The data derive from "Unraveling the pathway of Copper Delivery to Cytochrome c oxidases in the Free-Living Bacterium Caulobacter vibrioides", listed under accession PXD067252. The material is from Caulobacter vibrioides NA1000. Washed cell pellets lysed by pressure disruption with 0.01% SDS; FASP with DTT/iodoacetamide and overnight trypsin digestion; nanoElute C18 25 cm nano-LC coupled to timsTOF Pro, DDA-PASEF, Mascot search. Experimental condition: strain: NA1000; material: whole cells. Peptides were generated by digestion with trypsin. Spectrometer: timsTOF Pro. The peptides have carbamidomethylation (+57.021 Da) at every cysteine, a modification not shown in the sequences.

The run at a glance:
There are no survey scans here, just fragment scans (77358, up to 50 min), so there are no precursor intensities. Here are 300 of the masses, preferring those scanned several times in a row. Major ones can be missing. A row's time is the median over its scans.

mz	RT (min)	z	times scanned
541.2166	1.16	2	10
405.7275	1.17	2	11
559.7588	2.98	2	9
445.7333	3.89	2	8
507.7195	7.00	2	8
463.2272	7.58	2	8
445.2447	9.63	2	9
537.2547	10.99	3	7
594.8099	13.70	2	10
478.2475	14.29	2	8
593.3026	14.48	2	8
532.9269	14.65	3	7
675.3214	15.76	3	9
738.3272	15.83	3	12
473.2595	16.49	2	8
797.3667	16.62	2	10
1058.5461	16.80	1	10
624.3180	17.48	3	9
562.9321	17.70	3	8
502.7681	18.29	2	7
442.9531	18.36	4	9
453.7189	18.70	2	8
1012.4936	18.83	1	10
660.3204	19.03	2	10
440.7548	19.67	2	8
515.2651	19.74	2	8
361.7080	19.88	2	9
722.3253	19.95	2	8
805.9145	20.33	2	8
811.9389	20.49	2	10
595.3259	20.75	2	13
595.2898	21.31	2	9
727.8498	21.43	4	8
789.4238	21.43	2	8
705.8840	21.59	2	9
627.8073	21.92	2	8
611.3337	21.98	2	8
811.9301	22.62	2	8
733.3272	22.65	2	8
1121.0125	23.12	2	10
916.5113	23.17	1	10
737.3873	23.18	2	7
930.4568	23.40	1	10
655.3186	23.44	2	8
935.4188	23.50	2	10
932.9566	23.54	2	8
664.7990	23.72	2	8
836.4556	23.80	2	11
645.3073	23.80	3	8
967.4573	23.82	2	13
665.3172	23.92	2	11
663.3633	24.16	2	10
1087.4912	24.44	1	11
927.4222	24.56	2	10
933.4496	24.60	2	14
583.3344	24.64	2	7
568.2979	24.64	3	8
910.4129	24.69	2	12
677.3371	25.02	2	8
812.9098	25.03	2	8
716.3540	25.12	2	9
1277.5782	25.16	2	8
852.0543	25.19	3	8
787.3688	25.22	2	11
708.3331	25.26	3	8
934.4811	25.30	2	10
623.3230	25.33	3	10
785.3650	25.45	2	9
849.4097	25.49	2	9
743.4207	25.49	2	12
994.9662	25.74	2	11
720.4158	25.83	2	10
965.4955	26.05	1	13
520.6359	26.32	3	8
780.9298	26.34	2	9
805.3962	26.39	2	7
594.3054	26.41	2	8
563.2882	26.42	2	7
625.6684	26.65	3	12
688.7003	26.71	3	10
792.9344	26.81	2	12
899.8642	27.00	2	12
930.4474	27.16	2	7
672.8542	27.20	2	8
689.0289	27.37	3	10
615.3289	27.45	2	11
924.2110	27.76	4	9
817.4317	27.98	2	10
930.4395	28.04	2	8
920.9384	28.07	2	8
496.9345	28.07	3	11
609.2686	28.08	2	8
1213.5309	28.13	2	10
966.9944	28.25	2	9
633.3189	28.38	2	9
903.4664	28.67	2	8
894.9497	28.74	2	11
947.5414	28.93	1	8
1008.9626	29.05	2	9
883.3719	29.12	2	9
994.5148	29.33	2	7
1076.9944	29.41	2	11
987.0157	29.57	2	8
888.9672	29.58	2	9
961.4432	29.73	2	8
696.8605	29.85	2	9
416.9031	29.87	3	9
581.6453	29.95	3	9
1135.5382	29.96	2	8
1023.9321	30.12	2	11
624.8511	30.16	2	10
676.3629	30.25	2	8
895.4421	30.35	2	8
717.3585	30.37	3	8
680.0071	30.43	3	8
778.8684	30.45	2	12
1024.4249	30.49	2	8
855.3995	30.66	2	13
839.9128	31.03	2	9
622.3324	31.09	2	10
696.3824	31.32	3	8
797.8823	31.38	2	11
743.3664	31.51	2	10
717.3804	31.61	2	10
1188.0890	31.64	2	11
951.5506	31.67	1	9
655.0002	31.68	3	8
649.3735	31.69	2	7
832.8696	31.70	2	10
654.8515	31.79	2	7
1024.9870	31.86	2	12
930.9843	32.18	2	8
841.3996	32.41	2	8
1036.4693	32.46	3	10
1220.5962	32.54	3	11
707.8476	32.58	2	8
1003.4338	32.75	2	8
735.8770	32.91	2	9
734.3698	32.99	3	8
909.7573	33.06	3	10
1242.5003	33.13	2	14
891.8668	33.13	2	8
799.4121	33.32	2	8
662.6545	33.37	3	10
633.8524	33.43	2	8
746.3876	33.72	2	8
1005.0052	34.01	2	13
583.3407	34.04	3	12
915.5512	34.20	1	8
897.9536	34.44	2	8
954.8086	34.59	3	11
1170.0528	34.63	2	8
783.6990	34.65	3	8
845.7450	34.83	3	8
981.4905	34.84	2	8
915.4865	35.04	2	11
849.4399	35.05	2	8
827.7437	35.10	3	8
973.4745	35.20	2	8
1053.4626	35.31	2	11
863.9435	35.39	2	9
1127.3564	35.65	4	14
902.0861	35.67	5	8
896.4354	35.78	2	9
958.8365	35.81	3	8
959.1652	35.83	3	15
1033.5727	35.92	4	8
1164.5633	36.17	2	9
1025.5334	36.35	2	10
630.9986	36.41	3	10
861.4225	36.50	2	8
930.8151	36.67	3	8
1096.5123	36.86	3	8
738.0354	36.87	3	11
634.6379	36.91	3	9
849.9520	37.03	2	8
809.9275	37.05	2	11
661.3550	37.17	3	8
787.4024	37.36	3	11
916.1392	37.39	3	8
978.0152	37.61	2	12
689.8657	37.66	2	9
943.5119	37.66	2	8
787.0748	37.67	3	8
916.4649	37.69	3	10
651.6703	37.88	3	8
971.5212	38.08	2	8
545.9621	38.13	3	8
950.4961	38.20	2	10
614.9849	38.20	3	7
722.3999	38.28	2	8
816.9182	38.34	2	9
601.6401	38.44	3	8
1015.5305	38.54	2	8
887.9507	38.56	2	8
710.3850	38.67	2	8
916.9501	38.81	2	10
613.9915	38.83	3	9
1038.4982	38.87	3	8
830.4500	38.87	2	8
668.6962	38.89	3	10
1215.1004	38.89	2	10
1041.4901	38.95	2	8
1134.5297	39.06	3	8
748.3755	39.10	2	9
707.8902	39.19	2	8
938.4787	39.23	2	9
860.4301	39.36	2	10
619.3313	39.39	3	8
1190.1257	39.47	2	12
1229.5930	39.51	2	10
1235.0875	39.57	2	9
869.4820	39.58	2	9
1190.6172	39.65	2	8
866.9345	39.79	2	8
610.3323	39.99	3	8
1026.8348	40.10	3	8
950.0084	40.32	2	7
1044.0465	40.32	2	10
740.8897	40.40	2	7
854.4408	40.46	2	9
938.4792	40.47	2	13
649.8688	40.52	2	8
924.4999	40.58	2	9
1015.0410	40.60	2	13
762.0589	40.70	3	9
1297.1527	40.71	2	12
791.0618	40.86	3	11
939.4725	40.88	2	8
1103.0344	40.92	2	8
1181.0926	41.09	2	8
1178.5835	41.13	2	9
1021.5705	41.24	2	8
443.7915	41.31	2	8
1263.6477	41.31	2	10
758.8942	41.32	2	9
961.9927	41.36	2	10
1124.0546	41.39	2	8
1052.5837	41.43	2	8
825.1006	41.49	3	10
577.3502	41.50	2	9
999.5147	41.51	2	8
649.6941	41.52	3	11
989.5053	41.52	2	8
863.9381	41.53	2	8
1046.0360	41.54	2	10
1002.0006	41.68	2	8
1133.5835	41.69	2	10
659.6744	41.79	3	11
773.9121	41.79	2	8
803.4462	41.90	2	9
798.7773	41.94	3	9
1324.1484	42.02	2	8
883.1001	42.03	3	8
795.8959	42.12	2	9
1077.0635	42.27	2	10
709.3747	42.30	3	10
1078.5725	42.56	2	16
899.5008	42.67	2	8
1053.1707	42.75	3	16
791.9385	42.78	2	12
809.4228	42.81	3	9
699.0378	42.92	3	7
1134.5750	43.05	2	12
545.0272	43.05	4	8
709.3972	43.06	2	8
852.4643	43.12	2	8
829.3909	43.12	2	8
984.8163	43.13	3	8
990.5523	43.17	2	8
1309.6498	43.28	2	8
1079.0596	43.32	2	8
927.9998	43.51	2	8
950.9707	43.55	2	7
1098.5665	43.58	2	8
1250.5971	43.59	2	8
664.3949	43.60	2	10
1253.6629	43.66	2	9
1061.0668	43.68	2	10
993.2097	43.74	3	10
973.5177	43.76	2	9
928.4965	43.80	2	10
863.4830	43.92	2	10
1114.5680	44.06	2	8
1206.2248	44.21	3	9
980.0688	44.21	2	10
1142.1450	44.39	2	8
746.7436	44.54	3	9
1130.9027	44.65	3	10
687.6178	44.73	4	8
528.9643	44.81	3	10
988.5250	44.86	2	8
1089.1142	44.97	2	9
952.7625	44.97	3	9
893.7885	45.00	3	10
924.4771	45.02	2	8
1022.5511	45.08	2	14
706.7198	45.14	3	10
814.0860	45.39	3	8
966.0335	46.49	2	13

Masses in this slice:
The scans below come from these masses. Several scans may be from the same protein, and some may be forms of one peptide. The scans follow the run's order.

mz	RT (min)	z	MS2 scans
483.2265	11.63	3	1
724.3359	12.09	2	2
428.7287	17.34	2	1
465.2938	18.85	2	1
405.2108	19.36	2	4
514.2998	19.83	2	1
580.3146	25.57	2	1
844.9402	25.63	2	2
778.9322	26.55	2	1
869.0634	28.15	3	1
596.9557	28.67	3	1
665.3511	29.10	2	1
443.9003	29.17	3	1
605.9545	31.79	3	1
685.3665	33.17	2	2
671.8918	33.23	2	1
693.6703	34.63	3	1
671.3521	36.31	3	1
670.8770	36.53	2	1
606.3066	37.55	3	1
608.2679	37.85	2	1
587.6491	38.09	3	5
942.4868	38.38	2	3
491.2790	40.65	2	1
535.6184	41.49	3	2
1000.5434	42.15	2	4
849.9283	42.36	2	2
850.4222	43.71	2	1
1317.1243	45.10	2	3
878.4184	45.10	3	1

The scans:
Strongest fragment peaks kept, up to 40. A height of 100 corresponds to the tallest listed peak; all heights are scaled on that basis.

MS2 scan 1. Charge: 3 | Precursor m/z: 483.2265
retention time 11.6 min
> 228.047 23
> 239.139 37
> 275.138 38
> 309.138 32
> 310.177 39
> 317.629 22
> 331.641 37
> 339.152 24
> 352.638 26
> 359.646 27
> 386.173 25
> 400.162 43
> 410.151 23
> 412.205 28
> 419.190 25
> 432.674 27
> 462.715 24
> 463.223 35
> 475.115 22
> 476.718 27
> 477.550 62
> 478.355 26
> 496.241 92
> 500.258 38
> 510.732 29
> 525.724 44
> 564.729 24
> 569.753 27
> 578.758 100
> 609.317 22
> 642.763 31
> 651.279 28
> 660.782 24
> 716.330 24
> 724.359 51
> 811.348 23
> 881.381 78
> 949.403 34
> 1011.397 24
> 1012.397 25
Fragment annotation: y(2) +YK = 310.177 | y(4) +N(deam)A = 496.241 | y(7) +DEA = 811.348 | y(10)²⁺ +HAH = 578.758 | y(10)³⁺ = 386.173 | b(4) = 500.258 | b(7) +HDE = 881.381 | b(8)²⁺ +A = 476.718 | b(10)²⁺ +N(deam)A = 569.753 | b(11)²⁺ +Y = 651.279 | b(2)-NH3 = 275.138 | b(3)-NH3 = 412.205 | b(9)-NH3²⁺ = 525.724 | b(11)-NH3²⁺ = 642.763 | prec-NH3³⁺ = 477.550
Candidate sequences:
1) KYHAHDEAN(deam)AYK: 90%
Source protein: Small ribosomal subunit protein uS17 (rpsQ, B8H4E3)

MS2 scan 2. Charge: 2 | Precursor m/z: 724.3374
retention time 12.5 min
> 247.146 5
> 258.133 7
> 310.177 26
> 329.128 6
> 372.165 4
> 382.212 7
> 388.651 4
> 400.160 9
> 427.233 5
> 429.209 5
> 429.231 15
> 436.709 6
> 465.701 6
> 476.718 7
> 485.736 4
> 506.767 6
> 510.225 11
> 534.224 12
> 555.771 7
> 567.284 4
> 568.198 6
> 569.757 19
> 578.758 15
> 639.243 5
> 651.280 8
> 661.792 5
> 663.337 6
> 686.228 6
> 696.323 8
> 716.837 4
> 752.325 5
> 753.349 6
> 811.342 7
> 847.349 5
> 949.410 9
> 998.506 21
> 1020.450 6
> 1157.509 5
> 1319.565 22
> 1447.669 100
Same neutral mass as scan 1, at another charge. Recurring here: scan 1's b(8)²⁺, b(10)²⁺, b(11)²⁺, y(2), y(7) and y(10)²⁺.
Fragment annotation: y(2) +YK = 310.177 | y(5) +AN(deam)A = 567.284 | y(6) +E = 696.323 | y(7) +D = 811.342 | y(9)²⁺ +AH = 510.225 | y(10)²⁺ +H = 578.758 | y(11) +Y = 1319.565 | b(3) +KYH = 429.231 | b(8)²⁺ = 476.718 | b(9)²⁺ +N(deam) = 534.224 | b(10)²⁺ +A = 569.757 | b(11)²⁺ +Y = 651.280 | y(8)-H2O²⁺ = 465.701 | prec = 1447.669 | internal-YHA = 372.165
Candidate sequences:
1) KYHAHDEAN(deam)AYK: 95%
Source protein: Small ribosomal subunit protein uS17 (rpsQ, B8H4E3)

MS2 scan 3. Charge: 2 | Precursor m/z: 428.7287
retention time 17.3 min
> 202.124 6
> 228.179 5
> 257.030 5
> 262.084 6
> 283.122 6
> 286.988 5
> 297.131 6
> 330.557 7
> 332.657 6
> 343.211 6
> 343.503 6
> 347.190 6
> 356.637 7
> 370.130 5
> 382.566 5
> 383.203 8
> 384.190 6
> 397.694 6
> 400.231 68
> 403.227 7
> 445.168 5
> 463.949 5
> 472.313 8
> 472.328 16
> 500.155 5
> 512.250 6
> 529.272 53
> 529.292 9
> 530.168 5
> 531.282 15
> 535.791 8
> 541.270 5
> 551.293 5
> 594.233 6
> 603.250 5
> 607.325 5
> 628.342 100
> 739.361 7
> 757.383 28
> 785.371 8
Fragment annotation: y(3) +PAR = 343.211 | y(4) +G = 400.231 | y(5) +E = 529.272 | y(6) +V = 628.342 | y(7) +E = 757.383 | y(4)-NH3 = 383.203 | y(5)-NH3 = 512.250
Candidate sequences:
1) VEVEGPAR: 99%
Source protein: Homogentisate 1,2-dioxygenase (hmgA, B8H072)

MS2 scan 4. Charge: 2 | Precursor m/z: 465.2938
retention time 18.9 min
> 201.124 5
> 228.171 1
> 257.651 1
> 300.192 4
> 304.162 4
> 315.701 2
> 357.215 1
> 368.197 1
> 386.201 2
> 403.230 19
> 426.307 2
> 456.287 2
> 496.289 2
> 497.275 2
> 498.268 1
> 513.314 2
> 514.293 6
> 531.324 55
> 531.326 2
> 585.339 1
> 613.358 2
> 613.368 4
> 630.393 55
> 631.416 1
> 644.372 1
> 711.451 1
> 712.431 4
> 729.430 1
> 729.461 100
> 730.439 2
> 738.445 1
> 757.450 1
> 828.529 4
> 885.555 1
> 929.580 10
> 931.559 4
Fragment annotation: y(2) +ER = 304.162 | y(3) +V = 403.230 | y(4) +K = 531.324 | y(5) +V = 630.393 | y(5)²⁺ = 315.701 | y(6) +V = 729.461 | y(7) +V = 828.529 | b(2) +TV = 201.124 | b(3) +V = 300.192 | y(3)-NH3 = 386.201 | y(4)-H2O = 513.314 | y(4)-NH3 = 514.293 | y(4)-NH3²⁺ = 257.651 | y(5)-NH3 = 613.368 | y(6)-H2O = 711.451 | y(6)-NH3 = 712.431 | b(7)-NH3 = 738.445 | prec-H2O²⁺ = 456.287 | prec = 929.580 | internal-VK = 228.171 | internal-KVE = 357.215 | internal-VVVK = 426.307
Candidate sequences:
1) TVVVKVER: 99%
Source protein: Small ribosomal subunit protein uS17 (rpsQ, B8H4E3)

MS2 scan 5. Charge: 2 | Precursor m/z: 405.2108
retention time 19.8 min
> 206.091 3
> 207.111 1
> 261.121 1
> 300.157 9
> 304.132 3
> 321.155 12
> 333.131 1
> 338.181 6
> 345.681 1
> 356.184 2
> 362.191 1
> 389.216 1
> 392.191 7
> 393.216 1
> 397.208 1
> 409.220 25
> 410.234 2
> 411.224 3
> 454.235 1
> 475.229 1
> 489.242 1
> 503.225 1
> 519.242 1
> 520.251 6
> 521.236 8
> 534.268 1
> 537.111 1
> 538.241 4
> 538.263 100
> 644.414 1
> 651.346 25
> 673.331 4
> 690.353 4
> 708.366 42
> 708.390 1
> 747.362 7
Fragment annotation: y(2) +YR = 338.181 | y(3) +A = 409.220 | y(4) +E = 538.263 | y(5) +I = 651.346 | y(6) +G = 708.366 | y(2)-NH3 = 321.155 | y(3)-NH3 = 392.191 | y(4)-H2O = 520.251 | y(4)-NH3 = 521.236 | y(4)-NH3²⁺ = 261.121 | y(6)-H2O = 690.353 | y(6)-H2O²⁺ = 345.681 | b(5)-H2O = 454.235 | internal-GIE = 300.157
Candidate sequences:
1) TGIEAYR: 99%
Source protein: NTF2 superfamily protein (CCNA_02028, A0A0H3C8T1)

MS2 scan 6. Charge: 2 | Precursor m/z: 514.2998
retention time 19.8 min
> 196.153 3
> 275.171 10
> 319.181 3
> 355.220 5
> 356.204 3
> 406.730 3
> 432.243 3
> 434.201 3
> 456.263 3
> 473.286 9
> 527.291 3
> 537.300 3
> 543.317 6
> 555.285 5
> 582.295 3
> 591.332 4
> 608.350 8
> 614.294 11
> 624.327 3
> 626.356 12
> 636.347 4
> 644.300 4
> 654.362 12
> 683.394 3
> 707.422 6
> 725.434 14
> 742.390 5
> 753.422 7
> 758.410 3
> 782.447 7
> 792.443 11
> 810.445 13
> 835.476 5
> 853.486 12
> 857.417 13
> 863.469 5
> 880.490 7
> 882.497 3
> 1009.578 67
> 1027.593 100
Fragment annotation: -
Candidate sequences: none found

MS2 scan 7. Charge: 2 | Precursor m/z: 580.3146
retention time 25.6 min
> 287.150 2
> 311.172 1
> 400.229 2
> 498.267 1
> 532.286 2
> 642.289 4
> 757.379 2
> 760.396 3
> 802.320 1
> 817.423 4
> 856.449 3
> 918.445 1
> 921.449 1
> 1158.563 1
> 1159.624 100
Fragment annotation: y(4) = 400.229 | y(7) +EVE = 757.379 | y(8) +V = 856.449 | b(4) = 532.286 | b(6) +VE = 760.396 | b(7) +G = 817.423 | y(9)-NH3²⁺ = 498.267 | b(2)-NH3 = 287.150 | prec = 1159.624
Candidate sequences:
1) FRVEVEGPAR: 90%
Source protein: Homogentisate 1,2-dioxygenase (hmgA, B8H072)

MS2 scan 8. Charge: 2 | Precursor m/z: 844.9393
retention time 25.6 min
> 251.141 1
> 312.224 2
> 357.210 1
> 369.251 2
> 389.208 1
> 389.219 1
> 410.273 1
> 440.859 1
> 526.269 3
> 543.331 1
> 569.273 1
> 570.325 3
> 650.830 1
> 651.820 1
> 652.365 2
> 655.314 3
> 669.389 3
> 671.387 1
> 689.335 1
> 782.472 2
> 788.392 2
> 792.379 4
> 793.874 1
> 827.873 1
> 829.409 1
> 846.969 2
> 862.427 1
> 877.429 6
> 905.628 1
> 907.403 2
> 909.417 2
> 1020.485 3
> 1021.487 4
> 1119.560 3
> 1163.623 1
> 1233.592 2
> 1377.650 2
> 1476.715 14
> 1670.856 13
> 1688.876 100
Fragment annotation: y(3) +VDR = 389.219 | y(4) +H = 526.269 | y(5) +E = 655.314 | y(6) +H = 792.379 | y(7) +D = 907.403 | y(8) +I = 1020.485 | y(9) +V = 1119.560 | y(10) +N = 1233.592 | y(12) +GS = 1377.650 | y(12)²⁺ = 689.335 | y(13) +V = 1476.715 | y(14)²⁺ +V = 788.392 | b(3) +IVV = 312.224 | b(4) +G = 369.251 | b(6) +SN = 570.325 | b(7) +V = 669.389 | b(8) +I = 782.472 | b(11) +DHE = 1163.623 | b(12)²⁺ +H = 650.830 | y(11)-H2O²⁺ = 651.820 | b(7)-NH3 = 652.365 | prec = 1688.876 | y(8) M+1 = 1021.487
Candidate sequences:
1) IVVGSNVIDHEHVDR: 99%
Source protein: NTF2 superfamily protein (CCNA_02028, A0A0H3C8T1)

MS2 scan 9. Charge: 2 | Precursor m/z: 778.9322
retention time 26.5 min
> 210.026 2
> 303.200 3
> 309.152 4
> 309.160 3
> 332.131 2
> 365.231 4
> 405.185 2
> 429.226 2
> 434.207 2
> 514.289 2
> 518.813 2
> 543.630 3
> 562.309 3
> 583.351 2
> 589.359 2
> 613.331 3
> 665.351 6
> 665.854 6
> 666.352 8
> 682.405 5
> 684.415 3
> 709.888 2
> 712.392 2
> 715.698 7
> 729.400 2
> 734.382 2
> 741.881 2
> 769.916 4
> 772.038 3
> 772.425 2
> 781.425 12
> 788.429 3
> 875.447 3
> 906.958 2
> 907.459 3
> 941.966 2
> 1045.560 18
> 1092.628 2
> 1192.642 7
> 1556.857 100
Fragment annotation: y(8) = 788.429 | y(11) +GLS = 1045.560 | y(12) +F = 1192.642 | y(13)²⁺ +H = 665.351 | y(14)²⁺ +K = 729.400 | b(3) +VKH = 365.231 | b(6) +FGL = 682.405 | y(9)-H2O²⁺ = 429.226 | prec = 1556.857 | y(13)²⁺ M+1 = 665.854 | y(13)²⁺ M+2 = 666.352
Candidate sequences:
1) VKHFGLSEAGAATIR: 90%
Source protein: Aldo/keto reductase family protein (CCNA_03097, A0A0H3CCD3)

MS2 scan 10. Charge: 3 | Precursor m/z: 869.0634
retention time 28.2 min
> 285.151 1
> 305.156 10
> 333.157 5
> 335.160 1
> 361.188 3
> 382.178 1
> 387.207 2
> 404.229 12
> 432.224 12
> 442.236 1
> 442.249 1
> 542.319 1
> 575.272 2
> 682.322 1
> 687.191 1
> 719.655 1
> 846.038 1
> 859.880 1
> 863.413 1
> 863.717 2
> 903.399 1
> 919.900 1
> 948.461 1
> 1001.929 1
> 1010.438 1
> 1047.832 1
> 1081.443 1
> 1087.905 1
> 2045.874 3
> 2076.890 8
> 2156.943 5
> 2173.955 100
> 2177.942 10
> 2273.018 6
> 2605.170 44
Fragment annotation: y(4) = 442.236 | y(11)²⁺ = 575.272 | y(19)²⁺ = 1010.438 | y(20) +G = 2076.890 | y(21) +P = 2173.955 | y(22) +V = 2273.018 | b(4) = 333.157 | b(5) +V = 432.224 | y(19)-NH3²⁺ = 1001.929 | y(21)-NH3 = 2156.943 | a(5) = 404.229 | prec = 2605.170 | internal-GGFV = 361.188
Candidate sequences:
1) AGGFVPGGASLHNCMSDHGPDVASHK: 60%
2) another sequence or form: 40%
Source protein: Homogentisate 1,2-dioxygenase (hmgA, B8H072), if the peptide is right

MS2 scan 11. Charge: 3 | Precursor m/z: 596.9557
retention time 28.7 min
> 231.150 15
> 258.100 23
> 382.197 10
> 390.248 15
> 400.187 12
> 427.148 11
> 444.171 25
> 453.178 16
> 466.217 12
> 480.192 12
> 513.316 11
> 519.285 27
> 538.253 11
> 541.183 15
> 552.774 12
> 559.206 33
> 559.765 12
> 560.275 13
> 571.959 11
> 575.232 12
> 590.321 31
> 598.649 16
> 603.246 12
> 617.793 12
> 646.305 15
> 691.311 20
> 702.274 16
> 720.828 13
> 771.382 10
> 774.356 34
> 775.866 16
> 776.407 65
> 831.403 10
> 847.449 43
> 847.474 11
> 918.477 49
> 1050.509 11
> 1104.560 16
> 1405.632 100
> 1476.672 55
Fragment annotation: y(3) +SKR = 390.248 | y(4) +E = 519.285 | y(5) +A = 590.321 | y(6) +W = 776.407 | y(7) +A = 847.449 | y(8) +A = 918.477 | y(10) +AD = 1104.560 | y(10)²⁺ = 552.774 | y(13) +DGE = 1405.632 | y(14) +A = 1476.672 | y(15)²⁺ +A = 774.356 | b(7)-H2O = 538.253
Candidate sequences:
1) GALAADGEADAAWAESKR: 99%
Source protein: 3-methylmercaptopropionyl-CoA dehydrogenase (CCNA_03504, A0A0H3CCF5)

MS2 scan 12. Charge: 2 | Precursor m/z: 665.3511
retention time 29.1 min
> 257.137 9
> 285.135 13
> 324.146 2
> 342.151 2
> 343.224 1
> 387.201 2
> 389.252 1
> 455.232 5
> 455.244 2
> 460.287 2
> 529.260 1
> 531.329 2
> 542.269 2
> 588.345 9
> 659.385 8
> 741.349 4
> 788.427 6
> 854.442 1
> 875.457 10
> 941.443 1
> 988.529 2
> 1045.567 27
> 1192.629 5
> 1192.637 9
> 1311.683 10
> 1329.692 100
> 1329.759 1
Against scan 9, the neutral mass is about 227.16 Da lighter. Shared peaks include scan 9's y(8), y(11) and y(12). Moved by the same mass: that scan's b(6) to 455.244 (b(4) here).
Fragment annotation: y(3) +TIR = 389.252 | y(4) +A = 460.287 | y(5) +A = 531.329 | y(6) +G = 588.345 | y(7) +A = 659.385 | y(8) +E = 788.427 | y(9) +S = 875.457 | y(10) +L = 988.529 | y(11) +G = 1045.567 | y(12) +F = 1192.629 | b(2) +HF = 285.135 | b(3) +G = 342.151 | b(4) +L = 455.244 | b(5) +S = 542.269 | b(10) = 941.443 | b(3)-H2O = 324.146 | a(2) = 257.137 | prec = 1329.692
Candidate sequences:
1) HFGLSEAGAATIR: 99%
Source protein: Aldo/keto reductase family protein (CCNA_03097, A0A0H3CCD3)

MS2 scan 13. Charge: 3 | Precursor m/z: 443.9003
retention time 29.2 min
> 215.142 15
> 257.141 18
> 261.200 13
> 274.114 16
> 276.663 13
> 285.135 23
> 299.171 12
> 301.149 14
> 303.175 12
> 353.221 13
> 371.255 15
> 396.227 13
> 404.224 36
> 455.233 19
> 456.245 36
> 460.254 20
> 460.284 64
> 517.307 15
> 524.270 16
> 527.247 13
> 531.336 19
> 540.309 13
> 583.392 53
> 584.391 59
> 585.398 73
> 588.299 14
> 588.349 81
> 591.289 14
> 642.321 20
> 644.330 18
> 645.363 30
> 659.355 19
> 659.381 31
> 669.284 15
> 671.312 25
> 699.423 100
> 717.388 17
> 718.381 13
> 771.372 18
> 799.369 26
The same neutral mass as scan 12, at another charge and at about the same time. The peaks in common include that scan's b(2), b(4), y(4), y(6) and y(7).
Fragment annotation: y(4) = 460.284 | y(6) +GA = 588.349 | y(7) +A = 659.381 | b(2) +HF = 285.135 | b(4) +GL = 455.233 | b(6) +SE = 671.312 | b(8) +AG = 799.369 | y(12)-NH3²⁺ = 588.299 | b(5)-H2O = 524.270 | a(2) = 257.141 | a(8) = 771.372 | internal-GAAT = 301.149
Candidate sequences:
1) HFGLSEAGAATIR: 99%
Source protein: Aldo/keto reductase family protein (CCNA_03097, A0A0H3CCD3)

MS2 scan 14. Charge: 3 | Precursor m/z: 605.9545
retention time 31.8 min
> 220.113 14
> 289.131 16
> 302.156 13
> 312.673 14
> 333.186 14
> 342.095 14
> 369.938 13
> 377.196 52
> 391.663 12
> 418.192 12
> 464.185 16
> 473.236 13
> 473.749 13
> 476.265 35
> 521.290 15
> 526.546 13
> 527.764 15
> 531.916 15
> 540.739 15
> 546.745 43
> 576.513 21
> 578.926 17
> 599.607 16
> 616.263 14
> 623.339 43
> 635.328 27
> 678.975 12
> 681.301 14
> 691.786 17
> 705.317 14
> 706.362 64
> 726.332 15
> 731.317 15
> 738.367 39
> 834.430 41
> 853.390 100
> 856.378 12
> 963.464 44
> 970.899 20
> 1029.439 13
Fragment annotation: y(3) +AMR = 377.196 | y(4) +V = 476.265 | y(5) +F = 623.339 | y(6) +D = 738.367 | y(7) +D = 853.390 | y(14)²⁺ = 726.332 | b(5) = 521.290 | b(7) +GG = 635.328 | b(8) +A = 706.362 | b(9) +Q = 834.430 | b(10) +E = 963.464 | y(2)-NH3 = 289.131 | y(7)-H2O²⁺ = 418.192 | y(9)-H2O²⁺ = 546.745 | b(10)-H2O²⁺ = 473.236 | internal-VAM = 302.156
Candidate sequences:
1) NIHVGGGAQEDDFVAMR: 99%
Source protein: Zn-dependent hydrolase, glyoxalase II family (CCNA_02959, A0A0H3CAE6)

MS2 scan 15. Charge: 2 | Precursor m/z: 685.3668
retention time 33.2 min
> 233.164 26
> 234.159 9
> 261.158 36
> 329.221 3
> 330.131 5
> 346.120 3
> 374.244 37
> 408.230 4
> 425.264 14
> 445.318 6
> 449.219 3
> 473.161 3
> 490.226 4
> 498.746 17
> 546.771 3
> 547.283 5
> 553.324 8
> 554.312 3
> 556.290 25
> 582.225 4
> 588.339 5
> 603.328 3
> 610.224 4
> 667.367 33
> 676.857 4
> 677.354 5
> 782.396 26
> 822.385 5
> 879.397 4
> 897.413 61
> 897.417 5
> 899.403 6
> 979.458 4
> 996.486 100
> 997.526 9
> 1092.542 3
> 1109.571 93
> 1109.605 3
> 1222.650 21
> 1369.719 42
Fragment annotation: y(3) +HIR = 425.264 | y(4) +Q = 553.324 | y(5) +N = 667.367 | y(6) +D = 782.396 | y(7) +D = 897.417 | y(7)²⁺ = 449.219 | y(8) +V = 996.486 | y(8)²⁺ = 498.746 | y(9) +L = 1109.571 | y(10) +L = 1222.650 | b(2) +FL = 261.158 | b(3) +L = 374.244 | b(5) +VD = 588.339 | y(3)-NH3 = 408.230 | y(7)-H2O = 879.397 | y(8)-NH3 = 979.458 | y(8)-NH3²⁺ = 490.226 | y(9)-NH3 = 1092.542 | y(9)-NH3²⁺ = 546.771 | y(10)-NH3²⁺ = 603.328 | a(2) = 233.164 | prec-NH3²⁺ = 676.857 | prec = 1369.719 | internal-VDD = 330.131 | internal-DDNQ = 473.161 | prec-NH3²⁺ M+1 = 677.354
Candidate sequences:
1) FLLVDDNQHIR: 99%
Source protein: Single domain receiver protein CleC (cleC, A0A0H3CBT5)

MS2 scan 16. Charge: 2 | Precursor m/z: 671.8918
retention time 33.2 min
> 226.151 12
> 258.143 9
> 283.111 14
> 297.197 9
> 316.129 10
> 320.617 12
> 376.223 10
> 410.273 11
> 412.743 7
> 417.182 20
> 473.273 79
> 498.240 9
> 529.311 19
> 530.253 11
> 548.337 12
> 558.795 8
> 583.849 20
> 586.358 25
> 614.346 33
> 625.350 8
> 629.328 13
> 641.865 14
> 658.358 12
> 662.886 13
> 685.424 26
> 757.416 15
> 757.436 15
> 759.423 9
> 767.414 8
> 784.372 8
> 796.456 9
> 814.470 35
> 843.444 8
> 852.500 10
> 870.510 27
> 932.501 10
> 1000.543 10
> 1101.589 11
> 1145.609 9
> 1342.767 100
Fragment annotation: y(4) = 376.223 | y(5) +P = 473.273 | y(6) +L = 586.358 | y(7) +V = 685.424 | y(8) +E = 814.470 | y(9) +W = 1000.543 | y(10) +T = 1101.589 | b(4) = 529.311 | b(5) +E = 658.358 | b(6) +V = 757.416 | b(7) +L = 870.510 | b(9)²⁺ +PK = 548.337 | b(10)²⁺ +A = 583.849 | y(8)-H2O = 796.456 | b(7)-H2O = 852.500 | prec-H2O²⁺ = 662.886 | prec = 1342.767 | internal-WE = 316.129
Candidate sequences:
1) LKTWEVLPKASA: 99%
Source protein: Small ribosomal subunit protein uS17 (rpsQ, B8H4E3)

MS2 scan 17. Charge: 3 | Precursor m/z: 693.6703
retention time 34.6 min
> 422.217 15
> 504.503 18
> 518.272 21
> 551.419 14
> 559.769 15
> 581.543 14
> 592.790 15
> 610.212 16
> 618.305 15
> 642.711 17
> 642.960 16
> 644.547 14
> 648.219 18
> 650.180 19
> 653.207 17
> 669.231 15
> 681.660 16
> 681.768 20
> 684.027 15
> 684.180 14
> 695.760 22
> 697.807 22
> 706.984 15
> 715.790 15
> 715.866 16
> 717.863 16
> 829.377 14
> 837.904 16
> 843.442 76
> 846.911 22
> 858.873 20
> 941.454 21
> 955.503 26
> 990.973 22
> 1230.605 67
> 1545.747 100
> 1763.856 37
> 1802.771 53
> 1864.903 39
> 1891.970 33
Fragment annotation: y(11) = 1230.605 | y(13)²⁺ +TV = 715.866 | y(14) +D = 1545.747 | y(15)²⁺ +F = 846.911 | y(16) +A = 1763.856 | y(17) +T = 1864.903 | y(15)-H2O²⁺ = 837.904
Candidate sequences:
1) VDTAFDTVIENCAASRPGR: 90%
Source protein: Leucyl/phenylalanyl-tRNA--protein transferase (aat, B8GWN5)

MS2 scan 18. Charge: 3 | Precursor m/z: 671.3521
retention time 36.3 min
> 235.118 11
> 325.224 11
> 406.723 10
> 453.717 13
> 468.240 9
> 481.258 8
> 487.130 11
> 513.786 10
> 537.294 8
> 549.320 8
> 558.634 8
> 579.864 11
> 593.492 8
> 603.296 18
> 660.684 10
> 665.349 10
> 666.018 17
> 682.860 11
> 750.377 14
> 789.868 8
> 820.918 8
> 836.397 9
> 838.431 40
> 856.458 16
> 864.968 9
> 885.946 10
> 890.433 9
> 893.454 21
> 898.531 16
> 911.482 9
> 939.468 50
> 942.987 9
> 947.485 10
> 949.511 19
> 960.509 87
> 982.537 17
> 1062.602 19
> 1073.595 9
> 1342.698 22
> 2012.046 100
Fragment annotation: y(5) = 603.296 | y(6) +F = 750.377 | y(8) +PL = 960.509 | y(9) +I = 1073.595 | y(9)²⁺ = 537.294 | y(16)²⁺ = 885.946 | b(8) = 838.431 | b(9) +T = 939.468 | y(12)-H2O²⁺ = 682.860 | a(9) = 911.482 | prec-H2O³⁺ = 665.349
Candidate sequences:
1) KLMAADAHTIPLFPETEK: 90%
Source protein: GPH-family phosphatase (CCNA_01715, A0A0H3C789)

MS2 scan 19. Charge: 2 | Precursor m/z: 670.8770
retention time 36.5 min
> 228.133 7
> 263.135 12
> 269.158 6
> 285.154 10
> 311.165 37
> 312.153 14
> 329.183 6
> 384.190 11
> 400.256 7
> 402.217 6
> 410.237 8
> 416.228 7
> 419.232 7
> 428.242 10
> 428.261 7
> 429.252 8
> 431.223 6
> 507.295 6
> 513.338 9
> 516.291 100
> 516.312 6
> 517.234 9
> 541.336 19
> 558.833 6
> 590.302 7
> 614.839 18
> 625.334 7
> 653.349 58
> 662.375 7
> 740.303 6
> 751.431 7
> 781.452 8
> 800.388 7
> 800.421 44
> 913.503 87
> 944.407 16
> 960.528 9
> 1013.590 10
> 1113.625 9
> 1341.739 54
Fragment annotation: y(2) +PF = 263.135 | y(3) +R = 419.232 | y(4) +P = 516.291 | y(5) +H = 653.349 | y(6) +F = 800.421 | y(7) +I = 913.503 | y(9) +TV = 1113.625 | b(2) +IN = 228.133 | b(3) +T = 329.183 | b(4) +V = 428.242 | b(5) +I = 541.336 | y(3)-NH3 = 402.217 | b(3)-H2O = 311.165 | b(3)-NH3 = 312.153 | b(4)-H2O = 410.237 | a(4) = 400.256 | a(5) = 513.338 | prec-NH3²⁺ = 662.375
Candidate sequences:
1) INTVIFHPRPF: 99%
Source protein: Single domain receiver protein CleC (cleC, A0A0H3CBT5)

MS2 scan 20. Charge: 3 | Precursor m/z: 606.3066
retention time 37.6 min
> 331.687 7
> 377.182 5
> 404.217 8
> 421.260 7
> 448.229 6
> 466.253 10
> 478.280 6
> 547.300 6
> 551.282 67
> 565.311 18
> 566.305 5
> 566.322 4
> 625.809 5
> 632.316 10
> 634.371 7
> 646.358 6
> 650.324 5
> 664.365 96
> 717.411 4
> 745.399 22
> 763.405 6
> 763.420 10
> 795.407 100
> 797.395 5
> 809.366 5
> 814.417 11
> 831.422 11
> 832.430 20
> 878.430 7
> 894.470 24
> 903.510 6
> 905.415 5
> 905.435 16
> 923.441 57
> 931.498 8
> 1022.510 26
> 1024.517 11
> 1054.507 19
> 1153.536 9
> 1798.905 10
Fragment annotation: y(4) = 404.217 | y(5) +F = 551.282 | y(6) +L = 664.365 | y(7) +M = 795.407 | y(8) +V = 894.470 | y(9) +C = 1054.507 | b(4) = 421.260 | b(5) +G = 478.280 | b(6) +S = 565.311 | b(7)²⁺ +P = 331.687 | b(8) +T = 763.405 | b(9) +C = 923.441 | b(10) +V = 1022.510 | b(11) +M = 1153.536 | y(6)-H2O = 646.358 | b(6)-H2O = 547.300 | b(8)-H2O = 745.399 | b(9)-H2O = 905.435
Candidate sequences:
1) LGIHGSPTCVMLFEGAK: 99%
Source protein: 3-methylmercaptopropionyl-CoA dehydrogenase (CCNA_03504, A0A0H3CCF5)

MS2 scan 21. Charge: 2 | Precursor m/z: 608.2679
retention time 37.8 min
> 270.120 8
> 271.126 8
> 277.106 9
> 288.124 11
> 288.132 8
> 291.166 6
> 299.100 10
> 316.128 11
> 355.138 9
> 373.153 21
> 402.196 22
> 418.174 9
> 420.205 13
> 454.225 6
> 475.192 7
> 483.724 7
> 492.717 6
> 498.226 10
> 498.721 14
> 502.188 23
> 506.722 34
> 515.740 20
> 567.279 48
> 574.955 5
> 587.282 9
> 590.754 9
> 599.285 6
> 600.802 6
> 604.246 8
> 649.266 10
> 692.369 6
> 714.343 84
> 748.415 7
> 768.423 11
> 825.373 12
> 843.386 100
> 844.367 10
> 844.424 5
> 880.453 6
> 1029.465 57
Fragment annotation: y(3) +GSK = 291.166 | y(4) +E = 420.205 | y(5) +F = 567.279 | y(6) +F = 714.343 | y(7) +E = 843.386 | y(8) +W = 1029.465 | b(3) +GEW = 373.153 | b(4) +E = 502.188 | b(5) +F = 649.266 | y(4)-H2O = 402.196 | y(7)-H2O = 825.373 | y(8)-NH3²⁺ = 506.722 | b(3)-H2O = 355.138 | internal-EW-CO = 288.132 | internal-EW = 316.128
Candidate sequences:
1) GEWEFFEGSK: 99%
Source protein: ABC transporter, periplasmic component (CCNA_02275, A0A0H3C9E9)

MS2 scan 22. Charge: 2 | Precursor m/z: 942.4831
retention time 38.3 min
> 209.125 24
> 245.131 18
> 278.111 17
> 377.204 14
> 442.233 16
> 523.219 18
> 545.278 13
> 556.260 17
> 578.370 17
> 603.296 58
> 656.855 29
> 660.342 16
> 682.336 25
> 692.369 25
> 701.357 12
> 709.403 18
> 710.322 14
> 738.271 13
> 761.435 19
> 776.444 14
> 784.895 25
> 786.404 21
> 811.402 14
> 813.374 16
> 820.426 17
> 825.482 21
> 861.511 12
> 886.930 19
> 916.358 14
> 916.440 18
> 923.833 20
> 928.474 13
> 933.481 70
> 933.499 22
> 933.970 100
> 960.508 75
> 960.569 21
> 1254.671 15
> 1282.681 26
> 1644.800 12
Fragment annotation: y(3) +TEK = 377.204 | y(5) +PE = 603.296 | y(8) +PLF = 960.508 | y(14)²⁺ = 784.895 | y(15)²⁺ +A = 820.426 | b(2) +LM = 245.131 | b(7) = 710.322 | y(15)-H2O²⁺ = 811.402 | a(7) = 682.336 | prec-H2O²⁺ = 933.481 | prec-NH3²⁺ = 933.970
Candidate sequences:
1) LMAADAHTIPLFPETEK: 90%
Source protein: GPH-family phosphatase (CCNA_01715, A0A0H3C789)

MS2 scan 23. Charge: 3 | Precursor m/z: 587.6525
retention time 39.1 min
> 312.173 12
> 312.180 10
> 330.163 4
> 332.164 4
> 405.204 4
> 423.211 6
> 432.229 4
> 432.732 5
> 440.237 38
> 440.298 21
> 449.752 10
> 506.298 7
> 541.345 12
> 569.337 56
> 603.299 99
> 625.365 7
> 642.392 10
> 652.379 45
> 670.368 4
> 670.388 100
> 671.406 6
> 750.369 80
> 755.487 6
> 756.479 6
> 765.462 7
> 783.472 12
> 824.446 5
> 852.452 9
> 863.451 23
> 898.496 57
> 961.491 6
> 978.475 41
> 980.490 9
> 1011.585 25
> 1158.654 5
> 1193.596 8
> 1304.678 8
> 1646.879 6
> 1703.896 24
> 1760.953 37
Fragment annotation: y(2) +HR = 312.180 | y(3) +Q = 440.237 | y(4) +Y = 603.299 | y(5) +F = 750.369 | y(6) +L = 863.451 | y(6)²⁺ = 432.229 | y(7) +D = 978.475 | b(4) = 440.298 | b(5) +E = 569.337 | b(6) +T = 670.388 | b(7) +I = 783.472 | b(8) +D = 898.496 | b(8)²⁺ = 449.752 | b(9) +L = 1011.585 | b(9)²⁺ = 506.298 | b(10) +F = 1158.654 | y(3)-NH3 = 423.211 | b(6)-H2O = 652.379 | b(7)-H2O = 765.462 | b(11)-NH3 = 1304.678 | a(5) = 541.345 | a(6) = 642.392 | prec = 1760.953 | internal-TID = 330.163 | y(6)²⁺ M+1 = 432.732
Candidate sequences:
1) RLGIETIDLFYQHR: 99%
Source protein: Aldo/keto reductase family protein (CCNA_03097, A0A0H3CCD3)

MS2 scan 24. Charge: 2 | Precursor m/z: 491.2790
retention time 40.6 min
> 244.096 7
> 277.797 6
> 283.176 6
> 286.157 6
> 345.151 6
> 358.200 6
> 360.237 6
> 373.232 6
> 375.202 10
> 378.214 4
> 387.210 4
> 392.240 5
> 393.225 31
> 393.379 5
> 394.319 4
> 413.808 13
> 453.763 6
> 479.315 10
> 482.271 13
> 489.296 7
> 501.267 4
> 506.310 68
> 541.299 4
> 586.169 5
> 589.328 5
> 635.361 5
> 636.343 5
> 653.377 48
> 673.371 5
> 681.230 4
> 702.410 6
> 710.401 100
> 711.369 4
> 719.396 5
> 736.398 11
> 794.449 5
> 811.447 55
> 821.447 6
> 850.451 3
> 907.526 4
Fragment annotation: y(3) +FAR = 393.225 | y(4) +I = 506.310 | y(5) +F = 653.377 | y(6) +G = 710.401 | y(7) +T = 811.447 | b(6) = 589.328 | b(7) +F = 736.398 | y(5)-NH3 = 636.343 | y(8)-H2O²⁺ = 453.763 | prec-H2O²⁺ = 482.271
Candidate sequences:
1) GLTGFIFAR: 99%
Source protein: Major facilitator superfamily transporter (CCNA_01576, A0A0H3C8B3)

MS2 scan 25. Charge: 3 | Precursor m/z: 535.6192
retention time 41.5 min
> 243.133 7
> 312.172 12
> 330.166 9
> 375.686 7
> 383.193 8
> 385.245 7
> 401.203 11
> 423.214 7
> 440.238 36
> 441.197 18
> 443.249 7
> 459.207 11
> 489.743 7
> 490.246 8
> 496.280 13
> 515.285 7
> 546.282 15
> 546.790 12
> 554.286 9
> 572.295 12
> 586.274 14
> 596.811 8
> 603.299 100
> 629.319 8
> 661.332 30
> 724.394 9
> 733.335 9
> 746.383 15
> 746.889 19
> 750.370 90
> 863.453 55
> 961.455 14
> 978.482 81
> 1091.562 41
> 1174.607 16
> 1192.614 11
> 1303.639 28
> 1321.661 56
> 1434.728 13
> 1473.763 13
Against scan 23, this peptide measures about 156.10 Da lighter. Recurring here: that scan's y(3), y(4), y(5), y(6) and y(7).
Fragment annotation: y(3) +QHR = 440.238 | y(4) +Y = 603.299 | y(5) +F = 750.370 | y(5)²⁺ = 375.686 | y(6) +L = 863.453 | y(7) +D = 978.482 | y(7)²⁺ = 489.743 | y(8) +I = 1091.562 | y(8)²⁺ = 546.282 | y(9) +T = 1192.614 | y(9)²⁺ = 596.811 | y(10) +E = 1321.661 | y(10)²⁺ = 661.332 | y(11) +I = 1434.728 | y(12)²⁺ +G = 746.383 | y(3)-NH3 = 423.214 | y(4)-NH3 = 586.274 | y(5)-NH3 = 733.335 | y(7)-NH3 = 961.455 | y(9)-H2O = 1174.607 | y(10)-H2O = 1303.639 | y(12)-H2O = 1473.763 | b(5)-H2O = 496.280 | b(7)-H2O = 724.394 | internal-IE = 243.133 | internal-TID = 330.166 | internal-GIET = 401.203 | internal-TIDL = 443.249 | internal-ETID = 459.207 | y(7)²⁺ M+1 = 490.246 | y(12)²⁺ M+1 = 746.889
Candidate sequences:
1) LGIETIDLFYQHR: 99%
Source protein: Aldo/keto reductase family protein (CCNA_03097, A0A0H3CCD3)

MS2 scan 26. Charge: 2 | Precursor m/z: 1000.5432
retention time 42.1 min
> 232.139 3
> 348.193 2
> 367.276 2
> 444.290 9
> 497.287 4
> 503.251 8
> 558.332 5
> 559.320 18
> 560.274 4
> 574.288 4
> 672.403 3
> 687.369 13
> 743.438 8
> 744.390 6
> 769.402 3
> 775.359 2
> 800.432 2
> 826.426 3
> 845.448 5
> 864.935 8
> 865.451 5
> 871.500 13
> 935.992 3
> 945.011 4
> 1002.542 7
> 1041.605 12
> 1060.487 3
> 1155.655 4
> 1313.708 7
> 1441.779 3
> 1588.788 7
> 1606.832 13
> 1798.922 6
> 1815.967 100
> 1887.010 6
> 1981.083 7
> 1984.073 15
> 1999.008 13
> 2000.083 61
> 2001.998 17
Fragment annotation: y(2) +GR = 232.139 | y(4) +LV = 444.290 | y(5) +D = 559.320 | y(6) +I = 672.403 | y(7) +A = 743.438 | y(8) +Q = 871.500 | y(10) +GI = 1041.605 | y(11) +N = 1155.655 | y(13) +GT = 1313.708 | y(17) = 1815.967 | y(18) +A = 1887.010 | b(5) = 558.332 | b(6) +E = 687.369 | b(7) +G = 744.390 | b(8) +T = 845.448 | b(14) = 1441.779 | y(15)-NH3 = 1588.788 | y(17)-NH3 = 1798.922 | prec = 2000.083 | internal-PIYE = 503.251 | internal-PIYEG = 560.274
Candidate sequences:
1) IAPIYEGTNGIQAIDLVGR: 99%
Source protein: 3-methylmercaptopropionyl-CoA dehydrogenase (CCNA_03504, A0A0H3CCF5)

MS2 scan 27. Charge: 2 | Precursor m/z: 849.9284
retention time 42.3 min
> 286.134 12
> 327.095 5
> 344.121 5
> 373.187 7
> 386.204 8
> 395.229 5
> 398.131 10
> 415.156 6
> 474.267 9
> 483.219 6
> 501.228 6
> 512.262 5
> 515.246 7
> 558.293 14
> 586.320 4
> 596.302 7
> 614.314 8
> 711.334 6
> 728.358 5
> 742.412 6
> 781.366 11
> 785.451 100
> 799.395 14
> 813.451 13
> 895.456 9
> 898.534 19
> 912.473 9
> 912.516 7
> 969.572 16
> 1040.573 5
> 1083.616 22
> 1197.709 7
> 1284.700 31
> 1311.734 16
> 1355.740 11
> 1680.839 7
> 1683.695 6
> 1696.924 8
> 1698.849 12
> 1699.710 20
Fragment annotation: y(3) +TFK = 395.229 | y(4) +Y = 558.293 | y(6) +AI = 742.412 | y(7) +A = 813.451 | y(8) +V = 912.516 | y(9) +Q = 1040.573 | y(11) +PF = 1284.700 | y(12) +A = 1355.740 | b(4) = 344.121 | b(5) +A = 415.156 | b(4)-NH3 = 327.095 | b(5)-NH3 = 398.131 | prec = 1698.849 | internal-PFQ = 373.187
Candidate sequences:
1) GNGDAPFQVAAIYTFK: 99%
Source protein: NTF2 superfamily protein (CCNA_02028, A0A0H3C8T1)
Probably co-isolated: GSAAVDLNAIPTIALDR, charge 2, m/z 848.96; its peaks: b(5) = 386.204 | y(4) = 474.267 | b(6) = 501.228 | b(7) = 614.314 | b(8) = 728.358 | y(7) = 785.451 | b(9) = 799.395 | y(8) = 898.534 | b(10) = 912.473 | y(9) = 969.572 | y(10) = 1083.616 | y(12) = 1311.734

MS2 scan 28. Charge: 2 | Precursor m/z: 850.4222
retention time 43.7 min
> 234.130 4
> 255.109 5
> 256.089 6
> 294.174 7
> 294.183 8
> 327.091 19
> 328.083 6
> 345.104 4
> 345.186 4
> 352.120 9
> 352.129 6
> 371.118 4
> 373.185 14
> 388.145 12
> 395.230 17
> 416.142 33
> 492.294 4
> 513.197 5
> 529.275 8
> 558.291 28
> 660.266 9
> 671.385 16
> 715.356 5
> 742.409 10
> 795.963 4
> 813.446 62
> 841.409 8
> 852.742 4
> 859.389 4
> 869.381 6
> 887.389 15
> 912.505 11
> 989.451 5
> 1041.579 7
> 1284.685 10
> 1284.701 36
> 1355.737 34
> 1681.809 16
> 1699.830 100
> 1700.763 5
Against scan 27, this peptide measures about 0.99 Da heavier. The peaks in common include that scan's y(3), y(4), y(6), y(7), y(8), y(11) and y(12). Moved by the same mass: that scan's b(4) to 345.104, b(5) to 416.142.
Fragment annotation: y(2) +FK = 294.183 | y(3) +T = 395.230 | y(4) +Y = 558.291 | y(5) +I = 671.385 | y(6) +A = 742.409 | y(7) +A = 813.446 | y(8) +V = 912.505 | y(11) +PFQ = 1284.701 | y(12) +A = 1355.737 | b(4) = 345.104 | b(5) +A = 416.142 | b(6) +P = 513.197 | b(7) +F = 660.266 | b(9) +QV = 887.389 | b(4)-H2O = 327.091 | b(4)-NH3 = 328.083 | b(9)-H2O = 869.381 | a(5) = 388.145 | prec-H2O²⁺ = 841.409 | prec = 1699.830 | internal-PFQ = 373.185
Candidate sequences:
1) GN(deam)GDAPFQVAAIYTFK: 95%
Source protein: NTF2 superfamily protein (CCNA_02028, A0A0H3C8T1)

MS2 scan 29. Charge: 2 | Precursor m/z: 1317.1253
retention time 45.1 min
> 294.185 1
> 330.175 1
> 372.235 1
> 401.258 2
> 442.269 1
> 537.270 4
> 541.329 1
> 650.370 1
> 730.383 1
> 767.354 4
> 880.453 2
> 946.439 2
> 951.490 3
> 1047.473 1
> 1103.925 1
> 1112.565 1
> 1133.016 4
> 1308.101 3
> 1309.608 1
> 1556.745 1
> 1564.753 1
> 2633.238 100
Fragment annotation: y(2) +FK = 294.185 | y(5) +GDA = 537.270 | y(7) +ET = 767.354 | y(8) +L = 880.453 | y(9) +A = 951.490 | y(15) = 1556.745 | b(6) = 541.329 | b(10) = 946.439 | prec-H2O²⁺ = 1308.101 | prec = 2633.238
Candidate sequences:
1) VSAIGLGCMGMGQVYGTALETGDAFK: 90%
Source protein: Aldo/keto reductase family protein (CCNA_03097, A0A0H3CCD3)

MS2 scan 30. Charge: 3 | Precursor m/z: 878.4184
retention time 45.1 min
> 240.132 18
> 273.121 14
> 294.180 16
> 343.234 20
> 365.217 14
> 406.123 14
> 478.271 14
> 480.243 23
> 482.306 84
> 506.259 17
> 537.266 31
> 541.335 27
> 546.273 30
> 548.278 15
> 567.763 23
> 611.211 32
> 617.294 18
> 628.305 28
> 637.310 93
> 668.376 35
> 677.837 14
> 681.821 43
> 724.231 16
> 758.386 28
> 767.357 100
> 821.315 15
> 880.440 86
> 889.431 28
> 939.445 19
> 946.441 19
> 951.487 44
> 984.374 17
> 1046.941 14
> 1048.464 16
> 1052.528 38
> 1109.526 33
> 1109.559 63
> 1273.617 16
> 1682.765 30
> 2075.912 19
Same neutral mass as scan 29, at another charge and at about the same time. Recurring here: that scan's b(6), b(10), y(2), y(5), y(7), y(8) and y(9).
Fragment annotation: y(2) +FK = 294.180 | y(3) +A = 365.217 | y(4) +D = 480.243 | y(5) +G = 537.266 | y(7) +ET = 767.357 | y(8) +L = 880.440 | y(9) +A = 951.487 | y(10) +T = 1052.528 | y(11) +G = 1109.559 | y(20)²⁺ = 1046.941 | b(6) = 541.335 | b(8) +GC = 758.386 | b(9) +M = 889.431 | b(10) +G = 946.441 | b(17) = 1682.765 | y(11)-H2O²⁺ = 546.273 | y(12)-NH3²⁺ = 628.305 | y(13)-NH3²⁺ = 677.837 | y(20)-NH3 = 2075.912 | b(3)-H2O = 240.132 | internal-GCMG = 406.123
Candidate sequences:
1) VSAIGLGCMGMGQVYGTALETGDAFK: 99%
Source protein: Aldo/keto reductase family protein (CCNA_03097, A0A0H3CCD3)

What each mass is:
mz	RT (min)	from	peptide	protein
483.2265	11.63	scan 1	KYHAHDEAN(deam)AYK	rpsQ
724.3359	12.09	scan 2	KYHAHDEAN(deam)AYK	rpsQ
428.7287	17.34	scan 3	VEVEGPAR	hmgA
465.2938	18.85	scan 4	TVVVKVER	rpsQ
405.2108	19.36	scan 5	TGIEAYR	NTF2 superfamily protein (A0A0H3C8T1)
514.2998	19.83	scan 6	unknown	-
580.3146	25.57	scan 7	FRVEVEGPAR	hmgA
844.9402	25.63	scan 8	IVVGSNVIDHEHVDR	NTF2 superfamily protein (A0A0H3C8T1)
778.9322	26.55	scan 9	VKHFGLSEAGAATIR	Aldo/keto reductase family protein (A0A0H3CCD3)
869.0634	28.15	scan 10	AGGFVPGGASLHNCMSDHGPDVASHK (uncertain)	hmgA, if the peptide is right
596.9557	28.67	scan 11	GALAADGEADAAWAESKR	3-methylmercaptopropionyl-CoA dehydrogenase (A0A0H3CCF5)
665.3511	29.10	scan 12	HFGLSEAGAATIR	Aldo/keto reductase family protein (A0A0H3CCD3)
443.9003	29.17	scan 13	HFGLSEAGAATIR	Aldo/keto reductase family protein (A0A0H3CCD3)
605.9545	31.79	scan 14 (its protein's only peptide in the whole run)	NIHVGGGAQEDDFVAMR	Zn-dependent hydrolase, glyoxalase II family (A0A0H3CAE6) (rests on one peptide)
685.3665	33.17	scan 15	FLLVDDNQHIR	cleC
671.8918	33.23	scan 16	LKTWEVLPKASA	rpsQ
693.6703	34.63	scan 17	VDTAFDTVIENCAASRPGR	aat
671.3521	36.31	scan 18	KLMAADAHTIPLFPETEK	GPH-family phosphatase (A0A0H3C789)
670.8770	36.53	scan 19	INTVIFHPRPF	cleC
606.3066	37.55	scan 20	LGIHGSPTCVMLFEGAK	3-methylmercaptopropionyl-CoA dehydrogenase (A0A0H3CCF5)
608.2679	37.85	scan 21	GEWEFFEGSK	ABC transporter, periplasmic component (A0A0H3C9E9)
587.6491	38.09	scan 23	RLGIETIDLFYQHR	Aldo/keto reductase family protein (A0A0H3CCD3)
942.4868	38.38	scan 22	LMAADAHTIPLFPETEK	GPH-family phosphatase (A0A0H3C789)
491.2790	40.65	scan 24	GLTGFIFAR	Major facilitator superfamily transporter (A0A0H3C8B3)
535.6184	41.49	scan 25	LGIETIDLFYQHR	Aldo/keto reductase family protein (A0A0H3CCD3)
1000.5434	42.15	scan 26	IAPIYEGTNGIQAIDLVGR	3-methylmercaptopropionyl-CoA dehydrogenase (A0A0H3CCF5)
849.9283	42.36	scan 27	GNGDAPFQVAAIYTFK	NTF2 superfamily protein (A0A0H3C8T1)
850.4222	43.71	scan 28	GN(deam)GDAPFQVAAIYTFK	NTF2 superfamily protein (A0A0H3C8T1)
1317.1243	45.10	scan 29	VSAIGLGCMGMGQVYGTALETGDAFK	Aldo/keto reductase family protein (A0A0H3CCD3)
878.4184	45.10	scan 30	VSAIGLGCMGMGQVYGTALETGDAFK	Aldo/keto reductase family protein (A0A0H3CCD3)

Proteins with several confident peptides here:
- Scans 1, 2, 4 and 16: 3 peptides of Small ribosomal subunit protein uS17 (rpsQ, B8H4E3). These scans cover residues 18-25, 41-52 and 68-79 of its 79 residues.
- Scans 3 and 7: 2 peptides of Homogentisate 1,2-dioxygenase (hmgA, B8H072). These scans cover residues 181-190 of its 425 residues. Scan 10 may belong here too.
- Scans 5, 8, 27 and 28: 3 peptides of NTF2 superfamily protein (CCNA_02028, A0A0H3C8T1). These scans cover residues 42-48 and 69-99 of its 110 residues.
- Scans 9, 12, 13, 23, 25, 29 and 30: 5 peptides of Aldo/keto reductase family protein (CCNA_03097, A0A0H3CCD3). These scans cover residues 12-37, 118-131 and 154-168 of its 333 residues.
- Scans 11, 20 and 26: 3 peptides of 3-methylmercaptopropionyl-CoA dehydrogenase (CCNA_03504, A0A0H3CCF5). These scans cover residues 272-288, 446-464 and 548-565 of its 603 residues.
- Scans 15 and 19: 2 peptides of Single domain receiver protein CleC (cleC, A0A0H3CBT5). These scans cover residues 10-20 and 124-134 of its 172 residues.
- Scans 18 and 22: 2 peptides of GPH-family phosphatase (CCNA_01715, A0A0H3C789). These scans cover residues 85-102 of its 228 residues.